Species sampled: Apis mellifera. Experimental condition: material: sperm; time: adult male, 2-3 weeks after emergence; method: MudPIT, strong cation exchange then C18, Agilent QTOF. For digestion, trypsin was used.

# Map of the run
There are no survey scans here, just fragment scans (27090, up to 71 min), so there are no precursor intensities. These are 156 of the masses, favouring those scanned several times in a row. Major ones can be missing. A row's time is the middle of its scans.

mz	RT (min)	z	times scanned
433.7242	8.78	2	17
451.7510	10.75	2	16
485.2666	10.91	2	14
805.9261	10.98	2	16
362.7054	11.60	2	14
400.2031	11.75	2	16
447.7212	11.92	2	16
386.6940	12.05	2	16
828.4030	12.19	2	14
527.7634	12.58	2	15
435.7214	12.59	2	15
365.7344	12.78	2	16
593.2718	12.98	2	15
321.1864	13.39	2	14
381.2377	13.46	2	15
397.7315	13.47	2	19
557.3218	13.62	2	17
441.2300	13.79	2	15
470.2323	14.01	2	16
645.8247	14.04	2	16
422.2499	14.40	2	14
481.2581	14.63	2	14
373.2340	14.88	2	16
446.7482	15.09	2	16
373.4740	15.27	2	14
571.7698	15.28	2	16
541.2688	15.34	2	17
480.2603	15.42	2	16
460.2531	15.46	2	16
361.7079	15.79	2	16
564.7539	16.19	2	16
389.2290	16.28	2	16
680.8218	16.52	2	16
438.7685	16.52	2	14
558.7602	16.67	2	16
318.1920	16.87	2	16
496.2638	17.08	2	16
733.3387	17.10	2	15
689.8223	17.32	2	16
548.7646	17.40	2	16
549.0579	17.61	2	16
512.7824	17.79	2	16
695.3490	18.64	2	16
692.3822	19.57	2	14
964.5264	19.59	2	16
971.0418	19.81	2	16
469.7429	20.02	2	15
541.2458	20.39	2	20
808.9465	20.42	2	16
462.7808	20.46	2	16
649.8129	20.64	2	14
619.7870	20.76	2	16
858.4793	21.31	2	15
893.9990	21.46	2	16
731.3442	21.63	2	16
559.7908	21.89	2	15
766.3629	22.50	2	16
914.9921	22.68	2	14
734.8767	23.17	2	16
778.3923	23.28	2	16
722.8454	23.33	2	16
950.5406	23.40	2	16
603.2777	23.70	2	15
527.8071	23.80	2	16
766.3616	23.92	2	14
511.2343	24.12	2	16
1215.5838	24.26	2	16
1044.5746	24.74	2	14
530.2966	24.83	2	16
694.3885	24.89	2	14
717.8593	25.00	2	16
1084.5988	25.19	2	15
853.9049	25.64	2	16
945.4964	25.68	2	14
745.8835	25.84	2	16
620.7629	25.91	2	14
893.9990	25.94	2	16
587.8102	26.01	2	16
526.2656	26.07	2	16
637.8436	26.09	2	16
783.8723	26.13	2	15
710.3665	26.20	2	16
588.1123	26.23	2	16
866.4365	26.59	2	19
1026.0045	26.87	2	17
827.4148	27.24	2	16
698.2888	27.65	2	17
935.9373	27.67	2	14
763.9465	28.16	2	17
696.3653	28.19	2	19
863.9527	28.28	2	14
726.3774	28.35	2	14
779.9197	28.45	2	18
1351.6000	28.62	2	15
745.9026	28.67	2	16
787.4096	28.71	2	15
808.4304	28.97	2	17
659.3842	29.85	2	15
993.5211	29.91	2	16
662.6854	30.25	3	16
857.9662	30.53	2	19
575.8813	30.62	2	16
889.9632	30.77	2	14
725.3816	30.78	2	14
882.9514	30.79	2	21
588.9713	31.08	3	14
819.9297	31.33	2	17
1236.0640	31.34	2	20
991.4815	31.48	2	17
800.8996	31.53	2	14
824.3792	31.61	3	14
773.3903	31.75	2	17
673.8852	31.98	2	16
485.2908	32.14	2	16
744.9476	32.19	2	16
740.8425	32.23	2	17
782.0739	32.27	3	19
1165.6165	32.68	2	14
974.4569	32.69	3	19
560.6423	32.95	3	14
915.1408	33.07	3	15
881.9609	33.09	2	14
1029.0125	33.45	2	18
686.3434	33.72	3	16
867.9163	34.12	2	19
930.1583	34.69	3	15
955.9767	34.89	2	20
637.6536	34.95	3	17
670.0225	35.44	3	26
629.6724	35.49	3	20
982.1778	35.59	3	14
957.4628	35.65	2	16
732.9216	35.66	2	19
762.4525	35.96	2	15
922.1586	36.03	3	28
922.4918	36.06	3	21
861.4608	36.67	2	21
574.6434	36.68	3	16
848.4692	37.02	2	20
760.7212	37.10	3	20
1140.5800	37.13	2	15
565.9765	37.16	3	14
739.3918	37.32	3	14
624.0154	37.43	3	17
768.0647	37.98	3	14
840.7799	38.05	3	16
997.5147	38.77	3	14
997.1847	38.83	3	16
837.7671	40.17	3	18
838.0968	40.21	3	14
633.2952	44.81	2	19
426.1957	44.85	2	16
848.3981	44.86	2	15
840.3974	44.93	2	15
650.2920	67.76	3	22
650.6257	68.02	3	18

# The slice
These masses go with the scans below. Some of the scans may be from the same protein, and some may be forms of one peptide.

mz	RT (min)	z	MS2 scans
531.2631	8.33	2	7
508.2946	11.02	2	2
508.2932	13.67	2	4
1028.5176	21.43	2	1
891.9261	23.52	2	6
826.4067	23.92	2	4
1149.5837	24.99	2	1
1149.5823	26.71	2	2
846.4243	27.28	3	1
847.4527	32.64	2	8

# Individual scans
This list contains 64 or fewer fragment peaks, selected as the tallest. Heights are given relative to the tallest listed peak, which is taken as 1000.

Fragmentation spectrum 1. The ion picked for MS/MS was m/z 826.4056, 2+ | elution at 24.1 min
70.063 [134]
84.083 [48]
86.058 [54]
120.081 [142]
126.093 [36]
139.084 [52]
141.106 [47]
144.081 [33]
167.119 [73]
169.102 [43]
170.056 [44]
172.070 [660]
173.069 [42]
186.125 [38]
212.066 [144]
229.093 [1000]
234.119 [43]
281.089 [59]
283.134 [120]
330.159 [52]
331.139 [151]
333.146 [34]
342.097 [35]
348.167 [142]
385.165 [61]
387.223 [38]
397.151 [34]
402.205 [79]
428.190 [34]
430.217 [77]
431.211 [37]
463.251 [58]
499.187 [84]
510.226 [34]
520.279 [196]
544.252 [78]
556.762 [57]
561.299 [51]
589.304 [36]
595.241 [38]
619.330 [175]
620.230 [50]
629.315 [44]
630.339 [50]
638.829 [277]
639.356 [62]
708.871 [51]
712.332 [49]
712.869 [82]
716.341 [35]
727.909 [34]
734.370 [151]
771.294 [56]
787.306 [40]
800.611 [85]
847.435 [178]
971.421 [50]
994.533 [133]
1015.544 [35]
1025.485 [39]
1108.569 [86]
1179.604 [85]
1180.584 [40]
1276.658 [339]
Ranking:
  NGGFPANFLDVGGSATK (prob. 99%)
Fragment assignments: immonium P at 70.063 | immonium K-NH3 at 84.083 | immonium F at 120.081 | a2 at 144.081 | b2 at 172.070 | b3-NH3 at 212.066 | b3 at 229.093 | y5 at 463.251 | y6 at 520.279 | b6 at 544.252 | y7 at 619.330 | y13++ at 638.829 | y8 at 734.370 | y9 at 847.435 | y10 at 994.533 | y11 at 1108.569 | y12 at 1179.604 | y13 at 1276.658

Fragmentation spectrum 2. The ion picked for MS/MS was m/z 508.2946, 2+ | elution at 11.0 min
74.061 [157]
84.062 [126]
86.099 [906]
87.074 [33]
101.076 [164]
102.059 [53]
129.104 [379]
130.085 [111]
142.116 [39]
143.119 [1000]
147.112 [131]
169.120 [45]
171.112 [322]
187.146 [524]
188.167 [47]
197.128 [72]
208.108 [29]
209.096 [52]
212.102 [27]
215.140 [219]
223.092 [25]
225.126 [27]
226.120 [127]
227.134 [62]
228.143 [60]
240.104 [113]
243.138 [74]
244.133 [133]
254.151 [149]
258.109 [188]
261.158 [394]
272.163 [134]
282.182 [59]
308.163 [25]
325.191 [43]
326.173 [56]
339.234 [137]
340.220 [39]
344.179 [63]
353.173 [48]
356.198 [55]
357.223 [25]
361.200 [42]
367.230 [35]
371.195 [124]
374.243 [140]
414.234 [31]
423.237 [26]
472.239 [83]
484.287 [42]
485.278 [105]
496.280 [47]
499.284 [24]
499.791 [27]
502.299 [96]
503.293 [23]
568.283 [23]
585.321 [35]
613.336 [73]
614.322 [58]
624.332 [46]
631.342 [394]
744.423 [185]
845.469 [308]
Ranking:
  GLTLEQINK (prob. 99%)
Fragment assignments: immonium T at 74.061 | immonium L/I at 86.099 | y1-H2O at 129.104 | y1-NH3 at 130.085 | a2 at 143.119 | y1 at 147.112 | b2 at 171.112 | int. LT-CO at 187.146 | int. LT-H2O at 197.128 | int. LT at 215.140 | y4-NH3++ at 243.138 | y2-NH3 at 244.133 | b3-H2O at 254.151 | int. EQ at 258.109 | y2 at 261.158 | b3 at 272.163 | int. TLE-H2O at 326.173 | int. TLE at 344.179 | int. QIN at 356.198 | y3-NH3 at 357.223 | b4-H2O at 367.230 | int. LEQ at 371.195 | y3 at 374.243 | y7-H2O++ at 414.234 | y7++ at 423.237 | int. TLEQ at 472.239 | y4-H2O at 484.287 | y4-NH3 at 485.278 | b5-H2O at 496.280 | p-H2O++ at 499.284 | p-NH3++ at 499.791 | y4 at 502.299 | y5-H2O at 613.336 | y5-NH3 at 614.322 | b6-H2O at 624.332 | y5 at 631.342 | y6 at 744.423 | y7 at 845.469

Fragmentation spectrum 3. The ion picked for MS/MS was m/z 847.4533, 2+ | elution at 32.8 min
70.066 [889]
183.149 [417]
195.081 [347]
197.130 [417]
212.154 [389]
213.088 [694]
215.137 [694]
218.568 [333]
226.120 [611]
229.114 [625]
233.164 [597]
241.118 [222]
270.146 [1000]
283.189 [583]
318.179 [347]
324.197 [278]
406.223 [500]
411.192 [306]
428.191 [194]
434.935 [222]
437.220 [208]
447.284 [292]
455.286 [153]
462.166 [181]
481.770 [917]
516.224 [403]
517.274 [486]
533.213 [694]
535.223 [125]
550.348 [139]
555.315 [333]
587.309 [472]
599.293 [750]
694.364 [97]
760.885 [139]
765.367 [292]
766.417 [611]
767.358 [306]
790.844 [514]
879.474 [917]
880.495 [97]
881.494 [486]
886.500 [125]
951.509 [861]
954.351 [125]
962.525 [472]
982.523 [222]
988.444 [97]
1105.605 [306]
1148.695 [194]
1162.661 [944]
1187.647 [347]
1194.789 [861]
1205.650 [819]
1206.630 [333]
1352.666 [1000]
Ranking:
  DILFGPATIESIVYR (prob. 90%)
Fragment assignments: immonium P at 70.066 | int. GPA at 226.120 | b2 at 229.114 | int. PAT at 270.146 | int. LFG at 318.179 | b3-H2O at 324.197 | y8-H2O++ at 481.770 | y9-H2O++ at 517.274 | y4 at 550.348 | y6 at 766.417 | y7 at 879.474 | y8-H2O at 962.525 | y11-H2O at 1187.647 | y11 at 1205.650

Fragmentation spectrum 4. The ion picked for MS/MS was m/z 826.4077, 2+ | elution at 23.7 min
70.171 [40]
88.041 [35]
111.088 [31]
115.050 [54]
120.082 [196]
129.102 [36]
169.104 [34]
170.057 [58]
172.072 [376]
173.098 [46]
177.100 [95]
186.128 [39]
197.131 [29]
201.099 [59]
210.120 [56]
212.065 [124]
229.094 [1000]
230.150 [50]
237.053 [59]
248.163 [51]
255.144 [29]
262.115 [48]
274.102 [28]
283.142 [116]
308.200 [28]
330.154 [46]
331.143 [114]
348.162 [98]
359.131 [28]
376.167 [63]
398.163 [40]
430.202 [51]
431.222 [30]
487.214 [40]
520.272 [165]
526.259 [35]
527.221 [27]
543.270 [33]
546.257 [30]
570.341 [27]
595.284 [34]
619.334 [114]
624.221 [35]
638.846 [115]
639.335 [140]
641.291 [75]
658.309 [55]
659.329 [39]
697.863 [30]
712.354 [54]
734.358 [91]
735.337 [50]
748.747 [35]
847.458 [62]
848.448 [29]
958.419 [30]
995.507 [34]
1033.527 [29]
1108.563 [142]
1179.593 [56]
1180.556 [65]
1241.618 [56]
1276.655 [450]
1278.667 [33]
The same precursor as scan 1 and at about the same time. Shared peaks include that scan's b2, b3, y6, y7, y8, y11, y12 and y13.
Ranking:
  NGGFPANFLDVGGSATK (prob. 99%)
Fragment assignments: immonium D at 88.041 | int. GG at 115.050 | immonium F at 120.082 | y1-H2O at 129.102 | b2 at 172.072 | a3 at 201.099 | b3-NH3 at 212.065 | b3 at 229.094 | y2-H2O at 230.150 | y2 at 248.163 | int. NF at 262.115 | int. PAN at 283.142 | a4 at 348.162 | b4-NH3 at 359.131 | b4 at 376.167 | int. FPAN at 430.202 | y6 at 520.272 | b6-H2O at 526.259 | b6-NH3 at 527.221 | y11-NH3++ at 546.257 | y7 at 619.334 | y13++ at 638.846 | b7-NH3 at 641.291 | b7 at 658.309 | y14++ at 712.354 | y8 at 734.358 | y9 at 847.458 | y9 13C at 848.448 | y11 at 1108.563 | y12 at 1179.593 | y13 at 1276.655

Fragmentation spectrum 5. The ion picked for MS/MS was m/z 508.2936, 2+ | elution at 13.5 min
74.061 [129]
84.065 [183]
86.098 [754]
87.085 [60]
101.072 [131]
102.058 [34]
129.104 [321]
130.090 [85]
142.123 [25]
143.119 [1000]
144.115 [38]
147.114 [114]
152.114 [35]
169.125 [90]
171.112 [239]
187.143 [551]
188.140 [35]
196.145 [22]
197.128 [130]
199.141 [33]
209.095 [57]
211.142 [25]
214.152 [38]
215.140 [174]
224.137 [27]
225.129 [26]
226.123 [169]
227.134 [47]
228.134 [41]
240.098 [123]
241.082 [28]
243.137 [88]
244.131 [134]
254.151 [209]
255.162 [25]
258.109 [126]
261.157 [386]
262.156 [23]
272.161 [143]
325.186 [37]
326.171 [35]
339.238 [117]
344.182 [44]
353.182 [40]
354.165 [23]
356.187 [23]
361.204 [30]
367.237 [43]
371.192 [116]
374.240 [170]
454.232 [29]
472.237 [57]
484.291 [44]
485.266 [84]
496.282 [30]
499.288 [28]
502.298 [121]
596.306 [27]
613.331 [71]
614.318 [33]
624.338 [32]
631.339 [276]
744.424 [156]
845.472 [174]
Same precursor as scan 2, but 2 min later. Recurring here: scan 2's b3, y1, y2, y3, y4, y5, y6 and y7.
Ranking:
  GLTLEQINK (prob. 99%)
Fragment assignments: immonium T at 74.061 | immonium L/I at 86.098 | immonium Q at 101.072 | immonium E at 102.058 | y1-H2O at 129.104 | a2 at 143.119 | y1 at 147.114 | b2 at 171.112 | int. LT-CO at 187.143 | int. LT-H2O at 197.128 | int. LT at 215.140 | int. IN at 228.134 | int. EQ-H2O at 240.098 | y4-NH3++ at 243.137 | y2-NH3 at 244.131 | b3-H2O at 254.151 | int. EQ at 258.109 | y2 at 261.157 | y2 13C at 262.156 | b3 at 272.161 | int. TLE-H2O at 326.171 | int. TLE at 344.182 | int. LEQ-H2O at 353.182 | int. QIN at 356.187 | b4-H2O at 367.237 | int. LEQ at 371.192 | y3 at 374.240 | int. TLEQ at 472.237 | y4-H2O at 484.291 | y4-NH3 at 485.266 | b5-H2O at 496.282 | p-H2O++ at 499.288 | y4 at 502.298 | y5-H2O at 613.331 | y5-NH3 at 614.318 | b6-H2O at 624.338 | y5 at 631.339 | y6 at 744.424 | y7 at 845.472

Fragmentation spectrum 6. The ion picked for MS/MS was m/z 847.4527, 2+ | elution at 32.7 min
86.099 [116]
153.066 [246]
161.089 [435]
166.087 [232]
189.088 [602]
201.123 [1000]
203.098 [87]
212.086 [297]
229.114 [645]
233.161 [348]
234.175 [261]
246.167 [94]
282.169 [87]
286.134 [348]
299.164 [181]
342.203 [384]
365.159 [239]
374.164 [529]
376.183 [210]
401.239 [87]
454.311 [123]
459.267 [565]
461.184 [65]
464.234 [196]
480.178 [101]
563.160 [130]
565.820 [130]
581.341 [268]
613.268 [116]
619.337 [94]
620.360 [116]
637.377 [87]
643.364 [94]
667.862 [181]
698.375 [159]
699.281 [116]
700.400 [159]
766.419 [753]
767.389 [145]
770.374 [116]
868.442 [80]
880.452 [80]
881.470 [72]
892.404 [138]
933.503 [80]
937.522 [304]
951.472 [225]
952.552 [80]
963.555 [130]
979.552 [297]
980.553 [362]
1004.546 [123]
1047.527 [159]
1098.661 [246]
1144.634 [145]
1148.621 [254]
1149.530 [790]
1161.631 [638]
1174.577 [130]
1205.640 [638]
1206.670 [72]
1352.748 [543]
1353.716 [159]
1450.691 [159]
The same precursor as scan 3 and at about the same time. The peaks in common include scan 3's b2, y6 and y11.
Ranking:
  DILFGPATIESIVYR (prob. 90%)
Fragment assignments: immonium L/I at 86.099 | a2 at 201.123 | b2 at 229.114 | b3 at 342.203 | y10-H2O++ at 565.820 | y5-H2O at 619.337 | y5-NH3 at 620.360 | y5 at 637.377 | b6 at 643.364 | y12-H2O++ at 667.862 | y6 at 766.419 | y8-NH3 at 963.555 | y8 at 980.553 | b11 at 1144.634 | y10 at 1148.621 | y11 at 1205.640 | y12 at 1352.748

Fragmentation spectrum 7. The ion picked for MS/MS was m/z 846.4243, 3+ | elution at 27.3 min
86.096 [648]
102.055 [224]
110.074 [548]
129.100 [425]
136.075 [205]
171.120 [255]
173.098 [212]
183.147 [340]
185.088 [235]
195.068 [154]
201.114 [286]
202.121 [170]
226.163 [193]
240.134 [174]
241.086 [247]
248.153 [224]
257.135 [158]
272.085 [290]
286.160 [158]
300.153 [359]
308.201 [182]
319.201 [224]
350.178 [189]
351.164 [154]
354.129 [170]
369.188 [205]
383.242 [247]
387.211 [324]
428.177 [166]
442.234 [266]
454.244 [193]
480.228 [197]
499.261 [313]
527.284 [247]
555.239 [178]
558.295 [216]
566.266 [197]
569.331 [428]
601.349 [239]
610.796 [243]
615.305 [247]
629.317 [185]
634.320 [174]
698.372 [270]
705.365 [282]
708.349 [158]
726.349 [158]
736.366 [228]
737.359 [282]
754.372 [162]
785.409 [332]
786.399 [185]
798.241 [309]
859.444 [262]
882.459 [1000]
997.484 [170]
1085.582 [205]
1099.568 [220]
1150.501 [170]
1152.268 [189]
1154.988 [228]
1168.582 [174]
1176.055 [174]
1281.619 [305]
Ranking:
  [-17.0265]-QKELFNLQDISQIDPSELHATK (prob. 90%)
Fragment assignments: immonium L/I at 86.096 | immonium E at 102.055 | immonium H at 110.074 | y1-H2O at 129.100 | b3++ at 185.088 | b2 at 240.134 | y2 at 248.153 | y3 at 319.201 | b3-H2O at 351.164 | b3 at 369.188 | y9++ at 499.261 | y5 at 569.331 | y11-H2O++ at 610.796 | b5 at 629.317 | y6 at 698.372 | b12-H2O++ at 705.365 | b6-NH3 at 726.349 | y7 at 785.409 | y7 13C at 786.399 | y8 at 882.459 | y9 at 997.484 | b9 at 1099.568 | b11-H2O at 1281.619

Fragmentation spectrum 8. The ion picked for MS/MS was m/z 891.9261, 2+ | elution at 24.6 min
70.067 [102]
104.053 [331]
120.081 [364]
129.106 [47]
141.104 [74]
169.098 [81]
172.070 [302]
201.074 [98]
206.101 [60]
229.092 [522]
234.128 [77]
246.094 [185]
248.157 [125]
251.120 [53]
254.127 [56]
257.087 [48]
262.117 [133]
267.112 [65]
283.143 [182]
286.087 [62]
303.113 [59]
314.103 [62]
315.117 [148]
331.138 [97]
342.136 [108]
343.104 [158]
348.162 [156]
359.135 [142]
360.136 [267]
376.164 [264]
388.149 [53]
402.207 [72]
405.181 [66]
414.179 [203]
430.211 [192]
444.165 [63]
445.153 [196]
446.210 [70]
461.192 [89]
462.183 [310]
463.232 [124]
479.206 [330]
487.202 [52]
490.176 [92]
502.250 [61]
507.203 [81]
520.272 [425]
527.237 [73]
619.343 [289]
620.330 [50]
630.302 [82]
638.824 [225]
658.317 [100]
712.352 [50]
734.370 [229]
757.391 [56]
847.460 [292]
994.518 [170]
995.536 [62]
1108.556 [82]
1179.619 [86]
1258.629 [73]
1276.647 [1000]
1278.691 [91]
Compared with scan 4, the neutral mass is about 131.04 Da heavier. The peaks in common include that scan's y6, y7, y8, y9, y11, y12, y13 and y14++. Moved by the same mass: that scan's b2 to 303.113 (b3 here), b3 to 360.136 (b4 here), b4 to 507.203 (b5 here).
Ranking:
  MNGGFPANFLDVGGSATK (prob. 99%)
Fragment assignments: immonium P at 70.067 | immonium M at 104.053 | immonium F at 120.081 | y1-H2O at 129.106 | int. PA-CO at 141.104 | int. PA at 169.098 | int. NG at 172.070 | int. NGG at 229.092 | int. NF-CO at 234.128 | b2 at 246.094 | y2 at 248.157 | int. NF at 262.117 | int. PAN at 283.143 | b3-NH3 at 286.087 | b3 at 303.113 | b4-H2O at 342.136 | b4-NH3 at 343.104 | b4 at 360.136 | int. NGGF at 376.164 | int. FPAN at 430.211 | y5-NH3 at 446.210 | a5 at 479.206 | b5-NH3 at 490.176 | y6-H2O at 502.250 | b5 at 507.203 | y6 at 520.272 | y7 at 619.343 | y13-NH3++ at 630.302 | y13++ at 638.824 | int. PANFLD at 658.317 | y14++ at 712.352 | y8 at 734.370 | y9 at 847.460 | y10 at 994.518 | y10 13C at 995.536 | y11 at 1108.556 | y12 at 1179.619 | y13-H2O at 1258.629 | y13 at 1276.647

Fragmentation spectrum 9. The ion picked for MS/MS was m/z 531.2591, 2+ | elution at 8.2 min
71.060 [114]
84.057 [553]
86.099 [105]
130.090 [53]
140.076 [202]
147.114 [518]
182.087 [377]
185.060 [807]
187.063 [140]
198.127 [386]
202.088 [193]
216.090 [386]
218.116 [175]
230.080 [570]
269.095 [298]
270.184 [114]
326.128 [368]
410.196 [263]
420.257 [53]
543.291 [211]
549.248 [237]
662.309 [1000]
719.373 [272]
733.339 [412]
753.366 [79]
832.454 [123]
Ranking:
  DNLGLEGESK (prob. 99%)
Fragment assignments: immonium L/I at 86.099 | y1-NH3 at 130.090 | y1 at 147.114 | a2 at 202.088 | b2 at 230.080 | b3-NH3 at 326.128 | y5 at 549.248 | y6 at 662.309 | y7 at 719.373 | y8 at 832.454

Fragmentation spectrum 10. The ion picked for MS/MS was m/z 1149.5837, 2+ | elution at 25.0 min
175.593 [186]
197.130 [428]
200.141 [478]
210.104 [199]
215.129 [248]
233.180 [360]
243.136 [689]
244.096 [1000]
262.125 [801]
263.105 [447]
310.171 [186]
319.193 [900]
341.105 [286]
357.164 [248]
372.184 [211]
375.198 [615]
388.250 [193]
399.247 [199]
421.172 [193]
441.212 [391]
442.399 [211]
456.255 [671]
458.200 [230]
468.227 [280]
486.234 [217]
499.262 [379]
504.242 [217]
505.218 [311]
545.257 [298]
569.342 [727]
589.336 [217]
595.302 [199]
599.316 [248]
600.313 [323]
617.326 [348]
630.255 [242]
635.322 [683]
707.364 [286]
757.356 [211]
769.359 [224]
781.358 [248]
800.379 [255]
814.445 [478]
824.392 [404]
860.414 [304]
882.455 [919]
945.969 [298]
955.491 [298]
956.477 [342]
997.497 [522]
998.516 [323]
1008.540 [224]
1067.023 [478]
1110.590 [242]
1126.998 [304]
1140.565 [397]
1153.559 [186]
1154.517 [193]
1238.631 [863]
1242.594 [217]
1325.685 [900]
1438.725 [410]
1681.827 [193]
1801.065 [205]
Against scan 7, this peptide measures about 239.10 Da lighter. The peaks in common include that scan's y3, y5, y8 and y9.
Ranking:
  ELFNLQDISQIDPSELHATK (prob. 99%)
Fragment assignments: b2 at 243.136 | int. QD at 244.096 | y3 at 319.193 | b3-H2O at 372.184 | int. LFN at 375.198 | y4 at 456.255 | b4-H2O at 486.234 | b4 at 504.242 | y5 at 569.342 | a5 at 589.336 | b5-H2O at 599.316 | b5-NH3 at 600.313 | b5 at 617.326 | b7 at 860.414 | y8 at 882.455 | y17-H2O++ at 945.969 | b8-H2O at 955.491 | b8-NH3 at 956.477 | y9 at 997.497 | y9 13C at 998.516 | y10 at 1110.590 | p-H2O++ at 1140.565 | y11 at 1238.631 | y12 at 1325.685 | y13 at 1438.725 | y15 at 1681.827

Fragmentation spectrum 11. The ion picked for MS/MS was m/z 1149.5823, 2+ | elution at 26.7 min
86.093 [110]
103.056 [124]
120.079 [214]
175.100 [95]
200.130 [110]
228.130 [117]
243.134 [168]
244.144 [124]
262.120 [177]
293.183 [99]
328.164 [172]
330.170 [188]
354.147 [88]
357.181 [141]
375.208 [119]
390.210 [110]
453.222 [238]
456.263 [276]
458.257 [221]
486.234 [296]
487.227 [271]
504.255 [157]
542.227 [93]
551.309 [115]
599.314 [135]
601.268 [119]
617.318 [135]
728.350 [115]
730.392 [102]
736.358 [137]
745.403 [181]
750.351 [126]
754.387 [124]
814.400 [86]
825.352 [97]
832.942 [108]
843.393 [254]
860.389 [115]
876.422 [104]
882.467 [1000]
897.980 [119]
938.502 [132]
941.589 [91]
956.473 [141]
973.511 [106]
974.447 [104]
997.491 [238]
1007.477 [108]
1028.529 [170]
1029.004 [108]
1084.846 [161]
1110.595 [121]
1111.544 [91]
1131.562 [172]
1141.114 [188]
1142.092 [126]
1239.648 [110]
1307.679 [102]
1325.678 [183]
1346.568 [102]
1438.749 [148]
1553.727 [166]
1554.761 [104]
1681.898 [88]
Same precursor as scan 10, but 2 min later. Shared peaks include that scan's b4, b5, y4, y8, y9, y10, y12 and y13.
Ranking:
  ELFNLQDISQIDPSELHATK (prob. 99%)
Fragment assignments: immonium F at 120.079 | b2 at 243.134 | int. FN at 262.120 | int. SEL at 330.170 | int. LQD at 357.181 | int. LFN at 375.208 | b3 at 390.210 | y4 at 456.263 | b4-H2O at 486.234 | b4-NH3 at 487.227 | b4 at 504.255 | y5-H2O at 551.309 | b5-H2O at 599.314 | b5 at 617.318 | b6-NH3 at 728.350 | b6 at 745.403 | y15-NH3++ at 832.942 | b7-NH3 at 843.393 | b7 at 860.389 | y8 at 882.467 | y16++ at 897.980 | b8-NH3 at 956.473 | b8 at 973.511 | y9 at 997.491 | y18++ at 1028.529 | y10 at 1110.595 | p-NH3++ at 1141.114 | y12-H2O at 1307.679 | y12 at 1325.678 | y13 at 1438.749 | y14 at 1553.727 | y15 at 1681.898

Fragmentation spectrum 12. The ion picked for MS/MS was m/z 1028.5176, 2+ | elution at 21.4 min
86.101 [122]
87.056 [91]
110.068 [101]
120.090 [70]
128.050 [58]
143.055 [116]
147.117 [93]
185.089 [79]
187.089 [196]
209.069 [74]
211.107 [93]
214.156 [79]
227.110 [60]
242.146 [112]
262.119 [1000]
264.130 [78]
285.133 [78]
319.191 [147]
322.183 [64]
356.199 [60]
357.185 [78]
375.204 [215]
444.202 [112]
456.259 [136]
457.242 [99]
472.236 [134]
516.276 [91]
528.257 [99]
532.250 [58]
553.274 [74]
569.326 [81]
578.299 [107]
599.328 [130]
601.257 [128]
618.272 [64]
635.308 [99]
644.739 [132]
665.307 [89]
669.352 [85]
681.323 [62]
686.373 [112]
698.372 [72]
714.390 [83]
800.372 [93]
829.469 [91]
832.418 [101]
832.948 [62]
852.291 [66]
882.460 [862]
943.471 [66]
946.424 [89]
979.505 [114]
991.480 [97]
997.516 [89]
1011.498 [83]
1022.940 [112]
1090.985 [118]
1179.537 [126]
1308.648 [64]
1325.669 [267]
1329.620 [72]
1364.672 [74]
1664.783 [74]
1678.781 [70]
Compared with scan 11, this peptide measures about 242.13 Da lighter. Recurring here: that scan's y4, y8 and y12. Shifted by that mass: that scan's b4 to 262.119 (b2 here), b7 to 618.272 (b5 here).
Ranking:
  FNLQDISQIDPSELHATK (prob. 99%)
Fragment assignments: immonium N at 87.056 | y1 at 147.117 | int. PS at 185.089 | int. LQ-CO at 214.156 | int. LQ at 242.146 | b2 at 262.119 | y3 at 319.191 | int. LHA at 322.183 | b3-H2O at 357.185 | b3 at 375.204 | int. QDIS at 444.202 | y4 at 456.259 | y5 at 569.326 | b5-NH3 at 601.257 | b5 at 618.272 | int. PSELHA at 635.308 | y6 at 698.372 | b7-H2O at 800.372 | y15-H2O++ at 832.418 | y8 at 882.460 | y9-H2O at 979.505 | y9 at 997.516 | y12-NH3 at 1308.648 | y12 at 1325.669 | y15-NH3 at 1664.783

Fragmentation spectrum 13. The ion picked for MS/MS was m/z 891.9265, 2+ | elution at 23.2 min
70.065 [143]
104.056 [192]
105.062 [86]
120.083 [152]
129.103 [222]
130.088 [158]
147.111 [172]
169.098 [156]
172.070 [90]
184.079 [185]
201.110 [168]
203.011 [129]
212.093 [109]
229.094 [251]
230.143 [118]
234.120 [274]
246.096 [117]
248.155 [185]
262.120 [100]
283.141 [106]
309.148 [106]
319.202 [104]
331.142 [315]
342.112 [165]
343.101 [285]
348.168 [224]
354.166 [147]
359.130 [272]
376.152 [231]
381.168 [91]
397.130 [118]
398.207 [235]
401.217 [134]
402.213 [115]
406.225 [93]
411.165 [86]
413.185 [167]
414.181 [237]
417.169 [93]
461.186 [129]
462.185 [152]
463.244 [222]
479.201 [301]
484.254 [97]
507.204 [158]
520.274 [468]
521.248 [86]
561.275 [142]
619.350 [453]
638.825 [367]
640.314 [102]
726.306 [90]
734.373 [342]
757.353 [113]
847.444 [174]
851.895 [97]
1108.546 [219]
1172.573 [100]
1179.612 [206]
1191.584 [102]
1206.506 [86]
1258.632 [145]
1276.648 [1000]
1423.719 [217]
The same precursor as scan 8. The peaks in common include scan 8's y6, y7, y8, y9, y11, y12, y13 and y13++.
Ranking:
  MNGGFPANFLDVGGSATK (prob. 99%)
Fragment assignments: immonium P at 70.065 | a1 at 104.056 | immonium F at 120.083 | y1-H2O at 129.103 | y1-NH3 at 130.088 | y1 at 147.111 | int. PA at 169.098 | int. NG at 172.070 | int. NGG at 229.094 | y2-H2O at 230.143 | int. NF-CO at 234.120 | b2 at 246.096 | y2 at 248.155 | int. NF at 262.120 | int. PAN at 283.141 | y3 at 319.202 | b4-H2O at 342.112 | b4-NH3 at 343.101 | y4 at 406.225 | y5 at 463.244 | a5 at 479.201 | b5 at 507.204 | y6 at 520.274 | y7 at 619.350 | y13++ at 638.825 | y8 at 734.373 | y9 at 847.444 | y11 at 1108.546 | y12 at 1179.612 | y13-H2O at 1258.632 | y13 at 1276.648 | y14 at 1423.719

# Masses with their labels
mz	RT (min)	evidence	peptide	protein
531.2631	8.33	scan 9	DNLGLEGESK	Succinate--CoA ligase [ADP-forming] subunit beta, mitochondrial (A0A7M7R874)
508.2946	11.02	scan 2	GLTLEQINK	Succinate--CoA ligase [ADP-forming] subunit beta, mitochondrial (A0A7M7R874)
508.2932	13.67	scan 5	GLTLEQINK	Succinate--CoA ligase [ADP-forming] subunit beta, mitochondrial (A0A7M7R874)
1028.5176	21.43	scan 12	FNLQDISQIDPSELHATK	Succinate--CoA ligase [ADP-forming] subunit beta, mitochondrial (A0A7M7R874)
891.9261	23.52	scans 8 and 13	MNGGFPANFLDVGGSATK	Succinate--CoA ligase [ADP-forming] subunit beta, mitochondrial (A0A7M7R874)
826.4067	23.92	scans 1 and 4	NGGFPANFLDVGGSATK	Succinate--CoA ligase [ADP-forming] subunit beta, mitochondrial (A0A7M7R874)
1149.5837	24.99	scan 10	ELFNLQDISQIDPSELHATK	Succinate--CoA ligase [ADP-forming] subunit beta, mitochondrial (A0A7M7R874)
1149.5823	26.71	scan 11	ELFNLQDISQIDPSELHATK	Succinate--CoA ligase [ADP-forming] subunit beta, mitochondrial (A0A7M7R874)
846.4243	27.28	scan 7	[-17.0265]-QKELFNLQDISQIDPSELHATK	Succinate--CoA ligase [ADP-forming] subunit beta, mitochondrial (A0A7M7R874)
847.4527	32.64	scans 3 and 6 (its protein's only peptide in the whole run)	DILFGPATIESIVYR	Cilia- and flagella-associated protein 251 (A0A7M7MWI3) (rests on one peptide)

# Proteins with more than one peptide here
- Scans 1, 2, 4, 5, 7, 8, 9, 10, 11, 12 and 13: 7 peptides of Succinate--CoA ligase [ADP-forming] subunit beta, mitochondrial (LOC551958, A0A7M7R874). These scans cover residues 195-203, 206-215, 267-288 and 319-336 of its 853 residues.